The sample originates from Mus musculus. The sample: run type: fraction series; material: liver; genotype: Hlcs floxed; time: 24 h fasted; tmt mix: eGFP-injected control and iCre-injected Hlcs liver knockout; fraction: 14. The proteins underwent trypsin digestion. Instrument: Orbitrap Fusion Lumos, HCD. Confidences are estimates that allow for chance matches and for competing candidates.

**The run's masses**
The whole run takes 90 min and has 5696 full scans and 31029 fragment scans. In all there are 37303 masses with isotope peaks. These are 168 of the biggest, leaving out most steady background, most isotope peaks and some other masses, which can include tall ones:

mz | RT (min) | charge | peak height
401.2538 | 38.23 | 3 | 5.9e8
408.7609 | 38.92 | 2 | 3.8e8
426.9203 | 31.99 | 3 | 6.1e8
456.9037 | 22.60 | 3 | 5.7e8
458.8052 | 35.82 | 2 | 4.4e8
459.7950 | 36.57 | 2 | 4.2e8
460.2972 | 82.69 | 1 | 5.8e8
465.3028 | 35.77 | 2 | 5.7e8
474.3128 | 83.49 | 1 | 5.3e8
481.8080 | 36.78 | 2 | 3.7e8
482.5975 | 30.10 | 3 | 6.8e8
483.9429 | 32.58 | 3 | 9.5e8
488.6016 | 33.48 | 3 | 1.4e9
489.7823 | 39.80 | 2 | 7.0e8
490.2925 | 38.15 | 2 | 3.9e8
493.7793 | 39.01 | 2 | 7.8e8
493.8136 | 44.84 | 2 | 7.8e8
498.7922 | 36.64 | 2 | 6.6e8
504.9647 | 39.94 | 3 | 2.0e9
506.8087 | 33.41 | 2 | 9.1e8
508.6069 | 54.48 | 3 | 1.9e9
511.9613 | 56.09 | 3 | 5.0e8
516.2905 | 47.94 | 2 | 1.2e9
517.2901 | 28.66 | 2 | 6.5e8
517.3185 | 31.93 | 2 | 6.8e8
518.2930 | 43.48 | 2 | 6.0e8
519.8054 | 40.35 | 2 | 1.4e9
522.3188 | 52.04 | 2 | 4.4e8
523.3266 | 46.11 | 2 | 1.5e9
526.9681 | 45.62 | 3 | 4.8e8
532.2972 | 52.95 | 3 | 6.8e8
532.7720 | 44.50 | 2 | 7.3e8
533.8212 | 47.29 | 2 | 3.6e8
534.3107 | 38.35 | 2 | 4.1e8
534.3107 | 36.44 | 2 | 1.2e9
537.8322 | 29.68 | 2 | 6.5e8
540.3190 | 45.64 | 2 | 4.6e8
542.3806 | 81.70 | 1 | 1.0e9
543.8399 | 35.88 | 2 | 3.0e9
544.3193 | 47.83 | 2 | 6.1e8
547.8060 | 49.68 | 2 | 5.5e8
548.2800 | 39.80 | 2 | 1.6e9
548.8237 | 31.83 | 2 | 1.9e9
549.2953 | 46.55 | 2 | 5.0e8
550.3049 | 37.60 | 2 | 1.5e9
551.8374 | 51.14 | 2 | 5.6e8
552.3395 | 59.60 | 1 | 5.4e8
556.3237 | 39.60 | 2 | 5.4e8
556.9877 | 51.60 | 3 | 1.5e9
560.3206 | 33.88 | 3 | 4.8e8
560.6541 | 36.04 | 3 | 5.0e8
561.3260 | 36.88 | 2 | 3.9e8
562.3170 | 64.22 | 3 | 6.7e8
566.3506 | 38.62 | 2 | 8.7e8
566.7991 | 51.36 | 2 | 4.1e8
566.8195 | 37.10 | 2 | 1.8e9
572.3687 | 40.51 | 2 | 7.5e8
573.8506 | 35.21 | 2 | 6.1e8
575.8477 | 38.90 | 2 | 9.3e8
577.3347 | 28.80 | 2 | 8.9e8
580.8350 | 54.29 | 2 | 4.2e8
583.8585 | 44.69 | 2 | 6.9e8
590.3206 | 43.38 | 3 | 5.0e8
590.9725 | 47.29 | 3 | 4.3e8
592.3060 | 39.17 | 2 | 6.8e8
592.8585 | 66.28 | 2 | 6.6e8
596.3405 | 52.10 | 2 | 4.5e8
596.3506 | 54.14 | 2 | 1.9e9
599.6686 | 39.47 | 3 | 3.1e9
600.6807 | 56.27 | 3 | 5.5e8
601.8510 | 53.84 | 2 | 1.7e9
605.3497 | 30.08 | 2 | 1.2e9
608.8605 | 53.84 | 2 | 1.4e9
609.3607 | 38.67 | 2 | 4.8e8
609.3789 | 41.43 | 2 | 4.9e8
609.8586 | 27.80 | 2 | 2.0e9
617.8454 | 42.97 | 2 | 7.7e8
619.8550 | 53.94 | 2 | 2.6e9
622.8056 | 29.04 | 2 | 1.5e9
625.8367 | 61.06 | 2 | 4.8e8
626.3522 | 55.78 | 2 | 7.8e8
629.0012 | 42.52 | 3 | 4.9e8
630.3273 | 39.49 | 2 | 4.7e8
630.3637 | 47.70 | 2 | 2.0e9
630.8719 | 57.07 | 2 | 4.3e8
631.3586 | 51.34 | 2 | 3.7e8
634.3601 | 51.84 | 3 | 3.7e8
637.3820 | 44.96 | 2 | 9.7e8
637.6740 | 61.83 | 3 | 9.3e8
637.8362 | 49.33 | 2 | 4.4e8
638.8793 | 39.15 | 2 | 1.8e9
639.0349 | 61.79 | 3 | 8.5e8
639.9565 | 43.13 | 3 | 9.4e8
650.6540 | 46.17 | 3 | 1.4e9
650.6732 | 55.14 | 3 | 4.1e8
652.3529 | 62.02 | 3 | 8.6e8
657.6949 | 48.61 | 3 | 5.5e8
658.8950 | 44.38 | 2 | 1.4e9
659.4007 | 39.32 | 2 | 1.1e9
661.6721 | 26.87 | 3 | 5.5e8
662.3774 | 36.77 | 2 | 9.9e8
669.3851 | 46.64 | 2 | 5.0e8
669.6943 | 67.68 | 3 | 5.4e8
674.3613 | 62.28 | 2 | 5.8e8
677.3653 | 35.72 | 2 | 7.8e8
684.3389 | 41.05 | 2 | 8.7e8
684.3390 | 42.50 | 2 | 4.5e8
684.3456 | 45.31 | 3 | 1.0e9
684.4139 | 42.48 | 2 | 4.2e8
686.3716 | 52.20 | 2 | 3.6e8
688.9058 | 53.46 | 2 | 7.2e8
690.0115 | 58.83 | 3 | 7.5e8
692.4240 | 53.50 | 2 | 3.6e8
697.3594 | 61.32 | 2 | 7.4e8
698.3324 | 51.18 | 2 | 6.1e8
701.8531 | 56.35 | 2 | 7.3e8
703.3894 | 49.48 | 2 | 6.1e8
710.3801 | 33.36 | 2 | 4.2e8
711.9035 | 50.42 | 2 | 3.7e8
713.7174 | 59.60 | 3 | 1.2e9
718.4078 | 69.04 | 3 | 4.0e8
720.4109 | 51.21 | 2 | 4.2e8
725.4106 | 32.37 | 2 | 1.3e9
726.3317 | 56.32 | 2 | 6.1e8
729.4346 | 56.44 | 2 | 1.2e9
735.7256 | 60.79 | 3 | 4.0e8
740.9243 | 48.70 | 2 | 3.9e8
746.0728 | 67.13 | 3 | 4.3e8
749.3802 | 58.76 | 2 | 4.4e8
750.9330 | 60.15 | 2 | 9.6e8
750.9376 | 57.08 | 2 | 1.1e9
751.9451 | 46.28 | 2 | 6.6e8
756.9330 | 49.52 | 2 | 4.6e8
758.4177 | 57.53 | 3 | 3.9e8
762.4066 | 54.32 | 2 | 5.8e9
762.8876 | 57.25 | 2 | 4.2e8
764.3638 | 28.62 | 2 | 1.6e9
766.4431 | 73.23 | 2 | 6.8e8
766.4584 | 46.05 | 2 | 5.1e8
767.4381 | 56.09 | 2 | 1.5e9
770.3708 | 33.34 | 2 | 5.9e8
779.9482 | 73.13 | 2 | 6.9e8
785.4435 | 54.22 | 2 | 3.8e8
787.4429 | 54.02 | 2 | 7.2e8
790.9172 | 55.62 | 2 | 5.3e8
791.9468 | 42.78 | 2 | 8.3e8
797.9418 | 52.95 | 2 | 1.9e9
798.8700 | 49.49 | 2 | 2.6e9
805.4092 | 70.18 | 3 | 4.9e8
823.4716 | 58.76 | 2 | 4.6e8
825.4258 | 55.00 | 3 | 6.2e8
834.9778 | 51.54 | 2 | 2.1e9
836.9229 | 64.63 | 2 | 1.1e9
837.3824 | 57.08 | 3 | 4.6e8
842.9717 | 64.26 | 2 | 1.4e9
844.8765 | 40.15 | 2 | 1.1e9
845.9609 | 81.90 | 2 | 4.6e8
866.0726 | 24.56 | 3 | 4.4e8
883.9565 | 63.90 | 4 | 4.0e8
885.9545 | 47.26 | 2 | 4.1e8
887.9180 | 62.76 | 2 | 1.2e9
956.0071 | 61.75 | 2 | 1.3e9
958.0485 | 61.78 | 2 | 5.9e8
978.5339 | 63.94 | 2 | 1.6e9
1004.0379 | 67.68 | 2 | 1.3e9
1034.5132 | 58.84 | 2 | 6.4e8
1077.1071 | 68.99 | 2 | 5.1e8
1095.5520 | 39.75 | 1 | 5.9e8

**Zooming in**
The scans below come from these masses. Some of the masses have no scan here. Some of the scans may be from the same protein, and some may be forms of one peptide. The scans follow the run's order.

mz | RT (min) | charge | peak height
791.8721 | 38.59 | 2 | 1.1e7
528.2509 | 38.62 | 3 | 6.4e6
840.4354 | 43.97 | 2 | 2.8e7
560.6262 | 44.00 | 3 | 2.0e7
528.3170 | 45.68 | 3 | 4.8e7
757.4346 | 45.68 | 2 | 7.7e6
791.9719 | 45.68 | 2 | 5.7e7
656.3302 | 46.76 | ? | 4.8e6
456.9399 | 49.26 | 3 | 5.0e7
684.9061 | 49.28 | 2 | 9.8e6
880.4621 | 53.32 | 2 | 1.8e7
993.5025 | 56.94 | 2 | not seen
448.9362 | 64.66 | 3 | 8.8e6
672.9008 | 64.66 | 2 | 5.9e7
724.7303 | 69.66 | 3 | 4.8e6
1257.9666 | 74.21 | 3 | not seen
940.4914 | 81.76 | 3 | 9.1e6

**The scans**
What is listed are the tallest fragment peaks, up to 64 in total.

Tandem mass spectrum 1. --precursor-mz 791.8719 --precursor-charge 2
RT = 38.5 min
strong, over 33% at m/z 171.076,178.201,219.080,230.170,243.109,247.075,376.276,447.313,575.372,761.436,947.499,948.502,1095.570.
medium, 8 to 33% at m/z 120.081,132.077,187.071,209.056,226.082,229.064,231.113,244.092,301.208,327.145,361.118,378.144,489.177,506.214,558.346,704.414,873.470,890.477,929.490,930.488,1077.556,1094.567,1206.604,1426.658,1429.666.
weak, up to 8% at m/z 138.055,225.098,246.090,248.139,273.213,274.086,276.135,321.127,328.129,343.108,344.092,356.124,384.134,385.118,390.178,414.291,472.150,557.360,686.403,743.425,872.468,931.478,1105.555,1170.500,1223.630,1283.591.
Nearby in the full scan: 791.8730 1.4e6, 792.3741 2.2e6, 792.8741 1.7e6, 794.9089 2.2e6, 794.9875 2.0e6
Candidate: DMNQFGEGEQAK[+229.1629] - 99%
Explained peaks:
376.276	y1
761.436	y5
947.499	y7
219.080	a2
447.313	y2
230.170	tag ion
575.372	y3
243.109	int(NQ)
247.075	b2
1094.567	y8
361.118	b3
226.082	int(GEG-18)
890.477	y6
558.346	y3-17
704.414	y4
120.081	F immonium
187.071	int(GE)
489.177	b4
929.490	y7-18
244.092	int(GEG)
229.064	b2-18
246.090	int(MN)
872.468	y6-18
686.403	y4-18
557.360	y3-18
248.139	int(QF-28)
472.150	b4-17
390.178	int(NQF)
343.108	b3-18
743.425	y5-18
344.092	b3-17
276.135	int(QF)

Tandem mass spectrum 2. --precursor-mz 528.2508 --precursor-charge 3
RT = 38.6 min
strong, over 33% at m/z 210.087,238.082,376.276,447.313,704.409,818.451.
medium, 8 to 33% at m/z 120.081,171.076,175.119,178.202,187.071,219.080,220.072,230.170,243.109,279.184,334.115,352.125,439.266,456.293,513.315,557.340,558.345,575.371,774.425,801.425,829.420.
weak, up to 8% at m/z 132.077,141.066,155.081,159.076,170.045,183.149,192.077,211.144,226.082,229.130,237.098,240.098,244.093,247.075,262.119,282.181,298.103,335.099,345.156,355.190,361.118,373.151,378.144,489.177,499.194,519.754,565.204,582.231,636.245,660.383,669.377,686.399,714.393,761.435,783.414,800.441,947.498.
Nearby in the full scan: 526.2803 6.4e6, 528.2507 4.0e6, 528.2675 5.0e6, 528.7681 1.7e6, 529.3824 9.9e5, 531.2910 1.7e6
Same neutral mass as scan 1, in a different charge state and at about the same time. Shared peaks include scan 1's b3, b4, y1, y2, y3, y4, y5 and y7.
Candidate: DMNQFGEGEQAK[+229.1629] - 99%
Explained peaks:
376.276	y1
447.313	y2
704.409	y4
558.345	y3-17
575.371	y3
219.080	a2
230.170	tag ion
120.081	F immonium
761.435	y5
244.093	int(GEG)
247.075	b2
361.118	b3
226.082	int(GEG-18)
686.399	y4-18
489.177	b4
947.498	y7
636.245	b5

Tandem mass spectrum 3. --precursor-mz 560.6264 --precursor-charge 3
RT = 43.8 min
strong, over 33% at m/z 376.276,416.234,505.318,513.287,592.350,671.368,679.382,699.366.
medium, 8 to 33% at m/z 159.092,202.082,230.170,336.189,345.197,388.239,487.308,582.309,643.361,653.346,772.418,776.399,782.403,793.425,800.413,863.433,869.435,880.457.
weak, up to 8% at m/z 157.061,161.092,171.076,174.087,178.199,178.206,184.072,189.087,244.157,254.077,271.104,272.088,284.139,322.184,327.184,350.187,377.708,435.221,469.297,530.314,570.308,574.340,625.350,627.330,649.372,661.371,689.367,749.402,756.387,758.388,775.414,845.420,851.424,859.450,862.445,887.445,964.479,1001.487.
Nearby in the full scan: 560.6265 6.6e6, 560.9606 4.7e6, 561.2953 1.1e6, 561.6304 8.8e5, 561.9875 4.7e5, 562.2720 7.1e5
Candidate: [+229.1629]-DAPWTSNSSEK[+229.1629] - 99%
Explained peaks:
416.234	b2
699.366	b4
592.350	y3
376.276	y1
505.318	y2
679.382	y4
671.368	a4
513.287	b3
230.170	tag ion
345.197	b1
800.413	b5
782.403	b5-18
793.425	y5
388.239	a2
880.457	y6
863.433	y6-17
869.435	b6-18
159.092	W immonium
776.399	y5-17
202.082	int(SN)
487.308	y2-18
772.418	a5
887.445	b6
661.371	y4-18
171.076	int(TS-18)
862.445	y6-18
574.340	y3-18
964.479	y7-17
189.087	int(TS)
775.414	y5-18
284.139	int(PW)
859.450	a6
174.087	int(SN-28)
1001.487	b7
161.092	int(TS-28)
184.072	int(SN-18)
244.157	y2-18^2

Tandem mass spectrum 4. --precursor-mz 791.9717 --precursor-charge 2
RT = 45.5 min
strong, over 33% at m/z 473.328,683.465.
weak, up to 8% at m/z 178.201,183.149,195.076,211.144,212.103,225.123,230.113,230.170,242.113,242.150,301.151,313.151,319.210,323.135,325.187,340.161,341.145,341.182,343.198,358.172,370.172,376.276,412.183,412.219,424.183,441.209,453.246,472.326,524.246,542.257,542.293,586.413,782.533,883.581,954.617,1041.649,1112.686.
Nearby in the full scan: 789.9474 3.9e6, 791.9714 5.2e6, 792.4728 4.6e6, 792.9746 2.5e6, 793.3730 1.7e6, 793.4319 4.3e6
Candidate: LQTQASATVPIPK[+229.1629] - 99%
Explained peaks:
473.328	y2
683.465	y4
242.150	b2
230.170	tag ion
230.113	int(QT)
376.276	y1
782.533	y5
301.151	int(TQA)
586.413	y3
883.581	y6
212.103	int(QT-18)
325.187	b3-18
343.198	b3
183.149	int(PI-28)
954.617	y7
1041.649	y8
225.123	b2-17
340.161	int(QTQ-18)
211.144	int(PI)
542.293	b5
1112.686	y9
358.172	int(QTQ)
453.246	b4-18

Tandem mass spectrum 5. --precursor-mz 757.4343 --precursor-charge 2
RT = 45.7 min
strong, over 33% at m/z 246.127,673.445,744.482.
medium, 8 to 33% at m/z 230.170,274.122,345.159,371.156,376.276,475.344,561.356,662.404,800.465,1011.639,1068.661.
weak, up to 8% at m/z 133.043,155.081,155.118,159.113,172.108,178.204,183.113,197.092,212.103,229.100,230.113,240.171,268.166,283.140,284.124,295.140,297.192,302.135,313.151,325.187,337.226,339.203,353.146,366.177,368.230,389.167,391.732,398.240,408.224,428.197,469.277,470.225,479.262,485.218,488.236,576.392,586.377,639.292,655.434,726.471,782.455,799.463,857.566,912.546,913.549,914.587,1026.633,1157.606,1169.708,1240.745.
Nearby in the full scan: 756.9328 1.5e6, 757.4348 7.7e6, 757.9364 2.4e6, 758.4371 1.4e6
Candidate: C[+57.0215]LATGPGIAPTVK[+229.1629] - 99%
Explained peaks:
673.445	y4
744.482	y5
246.127	a2
376.276	y1
345.159	b3
274.122	b2
1011.639	y8
230.170	tag ion
475.344	y2
1068.661	y9
576.392	y3
155.081	int(GP)
268.166	int(PGI)
914.587	y7
1169.708	y10
857.566	y6
133.043	a1
655.434	y4-18
639.292	b7-18
339.203	int(PGIA)
212.103	int(GPG)
726.471	y5-18
1240.745	y11
325.187	int(GPGI)
313.151	int(TGPG)
230.113	int(ATG)
428.197	b4-18
485.218	b5-18

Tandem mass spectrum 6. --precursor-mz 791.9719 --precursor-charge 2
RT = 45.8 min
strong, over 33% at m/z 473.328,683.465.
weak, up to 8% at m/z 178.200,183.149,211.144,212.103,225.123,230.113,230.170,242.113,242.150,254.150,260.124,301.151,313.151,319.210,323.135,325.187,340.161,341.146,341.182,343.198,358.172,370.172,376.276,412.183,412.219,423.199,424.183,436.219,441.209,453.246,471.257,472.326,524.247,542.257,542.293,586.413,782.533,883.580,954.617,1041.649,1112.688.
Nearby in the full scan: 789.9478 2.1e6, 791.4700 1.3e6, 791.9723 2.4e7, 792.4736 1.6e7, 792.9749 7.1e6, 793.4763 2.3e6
Same precursor as scan 4 and at about the same time. Recurring here: that scan's y2, y3, y4, y5, y6, y7, y8 and y9.
Candidate: LQTQASATVPIPK[+229.1629] - 99%
Explained peaks:
473.328	y2
683.465	y4
242.150	b2
230.170	tag ion
230.113	int(QT)
376.276	y1
782.533	y5
301.151	int(TQA)
586.413	y3
212.103	int(QT-18)
325.187	b3-18
883.580	y6
343.198	b3
1041.649	y8
225.123	b2-17
242.113	int(SAT-18)
183.149	int(PI-28)
340.161	int(QTQ-18)
954.617	y7
542.293	b5
211.144	int(PI)
1112.688	y9
358.172	int(QTQ)
453.246	b4-18
471.257	b4
260.124	int(SAT)

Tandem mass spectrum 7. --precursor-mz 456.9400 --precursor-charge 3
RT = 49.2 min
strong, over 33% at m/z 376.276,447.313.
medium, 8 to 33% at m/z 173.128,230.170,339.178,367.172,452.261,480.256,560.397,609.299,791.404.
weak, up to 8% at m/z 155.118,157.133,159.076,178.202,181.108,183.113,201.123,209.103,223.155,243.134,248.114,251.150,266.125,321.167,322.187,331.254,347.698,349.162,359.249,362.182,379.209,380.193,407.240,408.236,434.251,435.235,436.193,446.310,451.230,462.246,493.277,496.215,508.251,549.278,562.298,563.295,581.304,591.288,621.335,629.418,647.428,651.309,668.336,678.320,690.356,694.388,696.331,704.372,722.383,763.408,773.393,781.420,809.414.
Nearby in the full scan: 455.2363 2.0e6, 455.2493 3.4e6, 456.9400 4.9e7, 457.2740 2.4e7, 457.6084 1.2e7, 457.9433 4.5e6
Candidate: TGAHLELSLAK[+229.1629] - 99%
Explained peaks:
447.313	y2
376.276	y1
609.299	b6
480.256	b5
367.172	b4
791.404	b8-18
560.397	y3
452.261	a5
339.178	a4
230.170	tag ion
173.128	int(LS-28)
722.383	b7
251.150	int(HL)
647.428	y4
581.304	a6
809.414	b8
591.288	b6-18
266.125	int(GAH)
380.193	int(HLE)
362.182	int(HLE-18)
223.155	int(HL-28)
694.388	a7
349.162	b4-18
462.246	b5-18
379.209	int(GAHL)
209.103	int(AH)
704.372	b7-18
322.187	int(AHL)
181.108	int(AH-28)
781.420	a8
159.076	b2
201.123	int(LS)
243.134	int(LE)
451.230	int(AHLE)
493.277	int(HLEL)
629.418	y4-18
359.249	y1-17
183.113	int(LS-18)

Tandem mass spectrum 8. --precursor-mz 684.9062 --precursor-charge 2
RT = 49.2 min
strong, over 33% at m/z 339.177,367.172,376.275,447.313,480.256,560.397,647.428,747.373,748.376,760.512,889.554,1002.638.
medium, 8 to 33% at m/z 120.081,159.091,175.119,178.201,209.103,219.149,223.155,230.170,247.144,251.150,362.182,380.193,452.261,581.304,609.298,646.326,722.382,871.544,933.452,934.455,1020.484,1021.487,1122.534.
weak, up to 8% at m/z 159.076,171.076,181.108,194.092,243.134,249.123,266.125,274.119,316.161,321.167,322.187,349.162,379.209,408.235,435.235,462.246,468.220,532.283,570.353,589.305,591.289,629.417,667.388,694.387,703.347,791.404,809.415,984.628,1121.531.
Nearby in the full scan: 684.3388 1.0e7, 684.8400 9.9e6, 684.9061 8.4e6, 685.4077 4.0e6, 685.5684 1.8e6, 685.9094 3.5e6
Same neutral mass as scan 7, at another charge and at about the same time. Shared peaks include that scan's b5, b6, b7, b8, y1, y2, y3 and y4.
Candidate: TGAHLELSLAK[+229.1629] - 99%
Explained peaks:
889.554	y6
647.428	y4
760.512	y5
1002.638	y7
367.172	b4
447.313	y2
339.177	a4
376.275	y1
480.256	b5
560.397	y3
609.298	b6
452.261	a5
230.170	tag ion
251.150	int(HL)
871.544	y6-18
223.155	int(HL-28)
362.182	int(HLE-18)
581.304	a6
209.103	int(AH)
380.193	int(HLE)
722.382	b7
591.289	b6-18
181.108	int(AH-28)
791.404	b8-18
266.125	int(GAH)
462.246	b5-18
349.162	b4-18
570.353	y8^2
159.076	b2
322.187	int(AHL)
809.415	b8
243.134	int(LE)
984.628	y7-18
379.209	int(GAHL)
694.387	a7
629.417	y4-18

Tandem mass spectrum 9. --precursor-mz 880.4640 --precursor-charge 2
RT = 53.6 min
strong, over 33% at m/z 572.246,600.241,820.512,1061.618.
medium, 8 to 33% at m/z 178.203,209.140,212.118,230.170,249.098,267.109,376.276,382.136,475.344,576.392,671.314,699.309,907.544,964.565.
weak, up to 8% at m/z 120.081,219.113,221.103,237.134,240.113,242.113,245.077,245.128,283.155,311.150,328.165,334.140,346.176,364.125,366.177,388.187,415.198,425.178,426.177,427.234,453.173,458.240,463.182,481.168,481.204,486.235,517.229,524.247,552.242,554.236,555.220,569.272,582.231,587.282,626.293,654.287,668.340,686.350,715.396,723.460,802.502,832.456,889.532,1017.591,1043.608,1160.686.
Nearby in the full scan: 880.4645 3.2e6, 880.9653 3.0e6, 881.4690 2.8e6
Candidate: FADEHVPGSPFTVK[+229.1629] - 99%
Explained peaks:
1061.618	y8
572.246	a5
600.241	b5
820.512	y5
376.276	y1
576.392	y3
671.314	a6
267.109	int(EH)
230.170	tag ion
475.344	y2
699.309	b6
964.565	y7
382.136	int(DEH)
209.140	int(HV-28)
907.544	y6
249.098	int(EH-18)
453.173	int(ADEH)
1043.608	y8-18
1160.686	y9
237.134	int(HV)
334.140	b3
328.165	int(PFT-18)
366.177	int(EHV)
463.182	b4
723.460	y4
242.113	int(PGS)
582.231	b5-18
346.176	int(PFT)
245.077	int(DE)
120.081	F immonium
245.128	int(PF)
364.125	int(DEH-18)
219.113	b2
481.204	int(DEHV)
587.282	int(PGSPFT)
802.502	y5-18
486.235	int(PGSPF)
889.532	y6-18

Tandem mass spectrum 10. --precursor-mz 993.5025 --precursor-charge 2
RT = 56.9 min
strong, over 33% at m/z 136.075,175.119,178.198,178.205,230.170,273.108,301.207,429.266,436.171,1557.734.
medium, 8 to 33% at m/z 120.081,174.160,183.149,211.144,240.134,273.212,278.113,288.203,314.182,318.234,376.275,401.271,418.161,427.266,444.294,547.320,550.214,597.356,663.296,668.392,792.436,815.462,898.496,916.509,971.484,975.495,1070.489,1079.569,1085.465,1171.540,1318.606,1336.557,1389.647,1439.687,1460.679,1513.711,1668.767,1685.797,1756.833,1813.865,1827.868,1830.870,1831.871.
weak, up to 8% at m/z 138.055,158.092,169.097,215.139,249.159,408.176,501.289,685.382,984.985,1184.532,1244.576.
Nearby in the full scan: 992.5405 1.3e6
Candidate: [+229.1629]-AQPAAFTYC[+57.0215]AETSALR - 99%
Explained peaks:
1557.734	y14
230.170	tag ion
301.207	b1
429.266	b2
136.075	Y immonium
175.119	y1
273.212	a1
1171.540	y10
401.271	a2
547.320	y5
597.356	b4
668.392	b5
1389.647	y12
1685.797	y15
815.462	b6
288.203	y2
1318.606	y11
1070.489	y9
120.081	F immonium
1460.679	y13
898.496	b7-18
1079.569	b8
1668.767	y15-17
240.134	int(PAA)
916.509	b7
1439.687	b11
984.985	precursor-17^2
169.097	int(PA)
158.092	y1-17

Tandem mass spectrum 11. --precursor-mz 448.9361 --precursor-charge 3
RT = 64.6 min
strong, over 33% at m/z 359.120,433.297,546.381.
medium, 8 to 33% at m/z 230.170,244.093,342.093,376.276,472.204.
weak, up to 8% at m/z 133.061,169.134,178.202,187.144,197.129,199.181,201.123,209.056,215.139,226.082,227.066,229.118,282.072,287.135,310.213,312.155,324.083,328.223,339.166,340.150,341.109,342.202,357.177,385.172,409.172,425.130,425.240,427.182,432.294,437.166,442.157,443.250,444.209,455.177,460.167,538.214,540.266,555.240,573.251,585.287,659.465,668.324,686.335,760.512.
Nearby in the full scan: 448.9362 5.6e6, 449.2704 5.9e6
Candidate: DQDLITIIGK[+229.1629] - 99%
Explained peaks:
433.297	y2
359.120	b3
546.381	y3
244.093	b2
342.093	b3-17
376.276	y1
472.204	b4
230.170	tag ion
201.123	int(DL-28)
229.118	int(DL)
444.209	a4
227.066	b2-17
187.144	int(IT-28)
455.177	b4-17
659.465	y4
357.177	int(QDL)
215.139	int(IT)
197.129	int(IT-18)
341.109	b3-18
668.324	b6-18
226.082	b2-18
310.213	int(LIT-18)
342.202	int(DLI)
443.250	int(DLIT)
760.512	y5
585.287	b5
686.335	b6
328.223	int(LIT)

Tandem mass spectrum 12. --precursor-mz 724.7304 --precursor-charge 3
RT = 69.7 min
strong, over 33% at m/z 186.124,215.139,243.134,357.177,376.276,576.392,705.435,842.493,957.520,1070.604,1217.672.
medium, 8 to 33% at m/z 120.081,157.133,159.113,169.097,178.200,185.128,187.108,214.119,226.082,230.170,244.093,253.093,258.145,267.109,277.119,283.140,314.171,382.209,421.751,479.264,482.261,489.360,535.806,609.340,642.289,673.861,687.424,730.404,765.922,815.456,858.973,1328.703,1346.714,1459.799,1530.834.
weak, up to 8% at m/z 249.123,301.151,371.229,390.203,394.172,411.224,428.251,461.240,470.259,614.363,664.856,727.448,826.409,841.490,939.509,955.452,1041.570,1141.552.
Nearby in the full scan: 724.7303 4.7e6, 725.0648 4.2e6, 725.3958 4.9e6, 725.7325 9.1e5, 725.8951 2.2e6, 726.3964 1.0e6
Candidate: LENVSVALEFLDHESIK[+229.1629] - 99%
Explained peaks:
576.392	y3
842.493	y5
243.134	b2
957.520	y6
705.435	y4
215.139	a2
376.276	y1
357.177	b3
1070.604	y7
1217.672	y8
186.124	int(NV-28)
765.922	y11^2
1346.714	y9
258.145	int(SVA)
489.360	y2
858.973	y13^2
609.340	y8^2
730.404	y10^2
421.751	y5^2
244.093	int(EN)
187.108	int(VS)
214.119	int(NV)
314.171	int(ALE)
230.170	tag ion
185.128	int(AL)
226.082	int(EN-18)
283.140	int(NVS-18)
673.861	y9^2
1530.834	y11
159.113	int(VS-28)
815.456	y12^2
1459.799	y10
157.133	int(AL-28)
479.264	y6^2
120.081	F immonium
1328.703	y9-18
267.109	int(HE)
687.424	y4-18
169.097	int(VS-18)
253.093	int(DH)
277.119	int(EF)
535.806	y7^2
371.229	int(SVAL)
664.856	y9-18^2
390.203	int(LEF)
461.240	int(ALEF)
301.151	int(NVS)
939.509	y6-18
470.259	y6-18^2
249.123	int(EF-28)

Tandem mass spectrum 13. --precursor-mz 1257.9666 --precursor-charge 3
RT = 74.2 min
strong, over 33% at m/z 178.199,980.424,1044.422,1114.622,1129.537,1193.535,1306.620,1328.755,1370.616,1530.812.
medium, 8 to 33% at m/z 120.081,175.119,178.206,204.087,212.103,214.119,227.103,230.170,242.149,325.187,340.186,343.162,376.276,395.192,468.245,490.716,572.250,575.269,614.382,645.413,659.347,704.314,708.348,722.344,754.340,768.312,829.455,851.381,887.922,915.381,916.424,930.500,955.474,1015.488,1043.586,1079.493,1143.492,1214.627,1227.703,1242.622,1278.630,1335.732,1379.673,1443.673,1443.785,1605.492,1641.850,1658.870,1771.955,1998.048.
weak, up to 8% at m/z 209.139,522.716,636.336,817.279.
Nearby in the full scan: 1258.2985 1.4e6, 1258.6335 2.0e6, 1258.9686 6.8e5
Candidate: [+229.1629]-M[+15.9949]M[+15.9949]DEFEVNIHVPAPELQSDTIAITGLAANLDR - 99%
Explained peaks:
1193.535	b8-64
1306.620	b9-64
1044.422	b6
980.424	b6-64
1370.616	b9
1328.755	y13
1530.812	y15
1114.622	y11
1658.870	y16
915.381	b5
930.500	y9
1998.048	y19
1043.586	y10
829.455	y8
1079.493	b7-64
1771.955	y17
175.119	y1
1443.673	b10-64
768.312	b4
1227.703	y12
1143.492	b7
851.381	b5-64
230.170	tag ion
395.192	int(PAPE)
1443.785	y14
754.340	b10^2
1641.850	y16-17
704.314	b4-64
343.162	int(EVN)
575.269	b3-64
340.186	int(PEL)
468.245	int(PELQ)
120.081	F immonium
659.347	y6
242.149	int(GLA)
887.922	b13^2
636.336	int(PAPELQ)

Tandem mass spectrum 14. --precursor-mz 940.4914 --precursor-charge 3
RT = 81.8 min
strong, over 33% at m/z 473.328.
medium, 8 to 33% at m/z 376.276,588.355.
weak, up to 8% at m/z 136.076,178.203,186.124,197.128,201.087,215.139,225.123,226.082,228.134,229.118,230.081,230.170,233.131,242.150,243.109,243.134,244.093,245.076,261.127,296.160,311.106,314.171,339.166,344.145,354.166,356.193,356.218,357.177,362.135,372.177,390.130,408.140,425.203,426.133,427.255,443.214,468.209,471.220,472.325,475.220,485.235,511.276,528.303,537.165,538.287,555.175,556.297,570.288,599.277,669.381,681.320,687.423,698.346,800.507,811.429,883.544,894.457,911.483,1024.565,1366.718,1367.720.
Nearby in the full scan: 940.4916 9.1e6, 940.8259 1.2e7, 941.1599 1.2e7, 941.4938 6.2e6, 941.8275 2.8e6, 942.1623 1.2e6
Candidate: ELEALIQNLENVVEDYM[+15.9949]LVDPK[+229.1629] - 99%
Explained peaks:
473.328	y2
588.355	y3
376.276	y1
556.297	b5
425.203	b4-18
687.423	y4
443.214	b4
230.170	tag ion
136.076	Y immonium
354.166	b3-18
243.134	b2
314.171	int(LEA)
800.507	y5
215.139	a2
201.087	int(EA)
538.287	b5-18
225.123	b2-18
372.177	b3
426.133	int(DYM[+15.9949])
528.303	a5
669.381	b6
344.145	int(VED)
356.193	int(IQN)
427.255	int(LEAL)
357.177	int(NLE)
311.106	int(YM[+15.9949])
1024.565	b9
339.166	int(NLE-18)
883.544	y6-64
233.131	int(M[+15.9949]L-28)
1367.720	b12 13C
485.235	int(QNLE)
911.483	b8
475.220	int(M[+15.9949]LVD)
1366.718	b12
245.076	int(ED)
229.118	int(VE)
226.082	int(EN-18)
390.130	int(EDY-18)
243.109	int(QN)
244.093	int(EN)
242.150	int(IQ)
261.127	int(M[+15.9949]L)
894.457	b8-17
228.134	int(NL)
555.175	int(EDYM[+15.9949])
408.140	int(EDY)
471.220	int(NLEN)
296.160	int(LEA-18)

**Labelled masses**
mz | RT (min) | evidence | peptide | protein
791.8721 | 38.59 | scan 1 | DMNQFGEGEQAK[+229.1629] | Hdlbp
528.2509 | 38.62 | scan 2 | DMNQFGEGEQAK[+229.1629] | Hdlbp
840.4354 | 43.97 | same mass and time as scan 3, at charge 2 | [+229.1629]-DAPWTSNSSEK[+229.1629] | Hdlbp
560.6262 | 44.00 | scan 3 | [+229.1629]-DAPWTSNSSEK[+229.1629] | Hdlbp
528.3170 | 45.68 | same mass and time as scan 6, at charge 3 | LQTQASATVPIPK[+229.1629] | Hdlbp
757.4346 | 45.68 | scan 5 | C[+57.0215]LATGPGIAPTVK[+229.1629] | Flnb
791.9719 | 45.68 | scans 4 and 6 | LQTQASATVPIPK[+229.1629] | Hdlbp
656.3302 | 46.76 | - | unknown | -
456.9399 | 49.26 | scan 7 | TGAHLELSLAK[+229.1629] | Hdlbp
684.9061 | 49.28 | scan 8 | TGAHLELSLAK[+229.1629] | Hdlbp
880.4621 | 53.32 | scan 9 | FADEHVPGSPFTVK[+229.1629] | Flnb
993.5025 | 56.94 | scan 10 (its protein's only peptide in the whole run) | [+229.1629]-AQPAAFTYC[+57.0215]AETSALR | Ganc (rests on one peptide)
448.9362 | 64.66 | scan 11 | DQDLITIIGK[+229.1629] | Hdlbp
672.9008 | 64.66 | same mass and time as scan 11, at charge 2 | DQDLITIIGK[+229.1629] | Hdlbp
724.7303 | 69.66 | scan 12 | LENVSVALEFLDHESIK[+229.1629] | Flnb
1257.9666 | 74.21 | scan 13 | [+229.1629]-M[+15.9949]M[+15.9949]DEFEVNIHVPAPELQSDTIAITGLAANLDR | Hdlbp
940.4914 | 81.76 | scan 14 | ELEALIQNLENVVEDYM[+15.9949]LVDPK[+229.1629] | Hdlbp

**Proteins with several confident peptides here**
- Scans 1, 2, 3, 4, 6, 7, 8, 11, 13 and 14: 7 peptides of Vigilin (Hdlbp, Q8VDJ3). These scans cover residues 91-102, 111-121, 147-159, 770-779, 789-810, 998-1029 and 1230-1240 of its 1268 residues.
- Scans 5, 9 and 12: 3 peptides of Filamin-B (Flnb, Q80X90). These scans cover residues 77-93, 1617-1629 and 2075-2088 of its 2602 residues.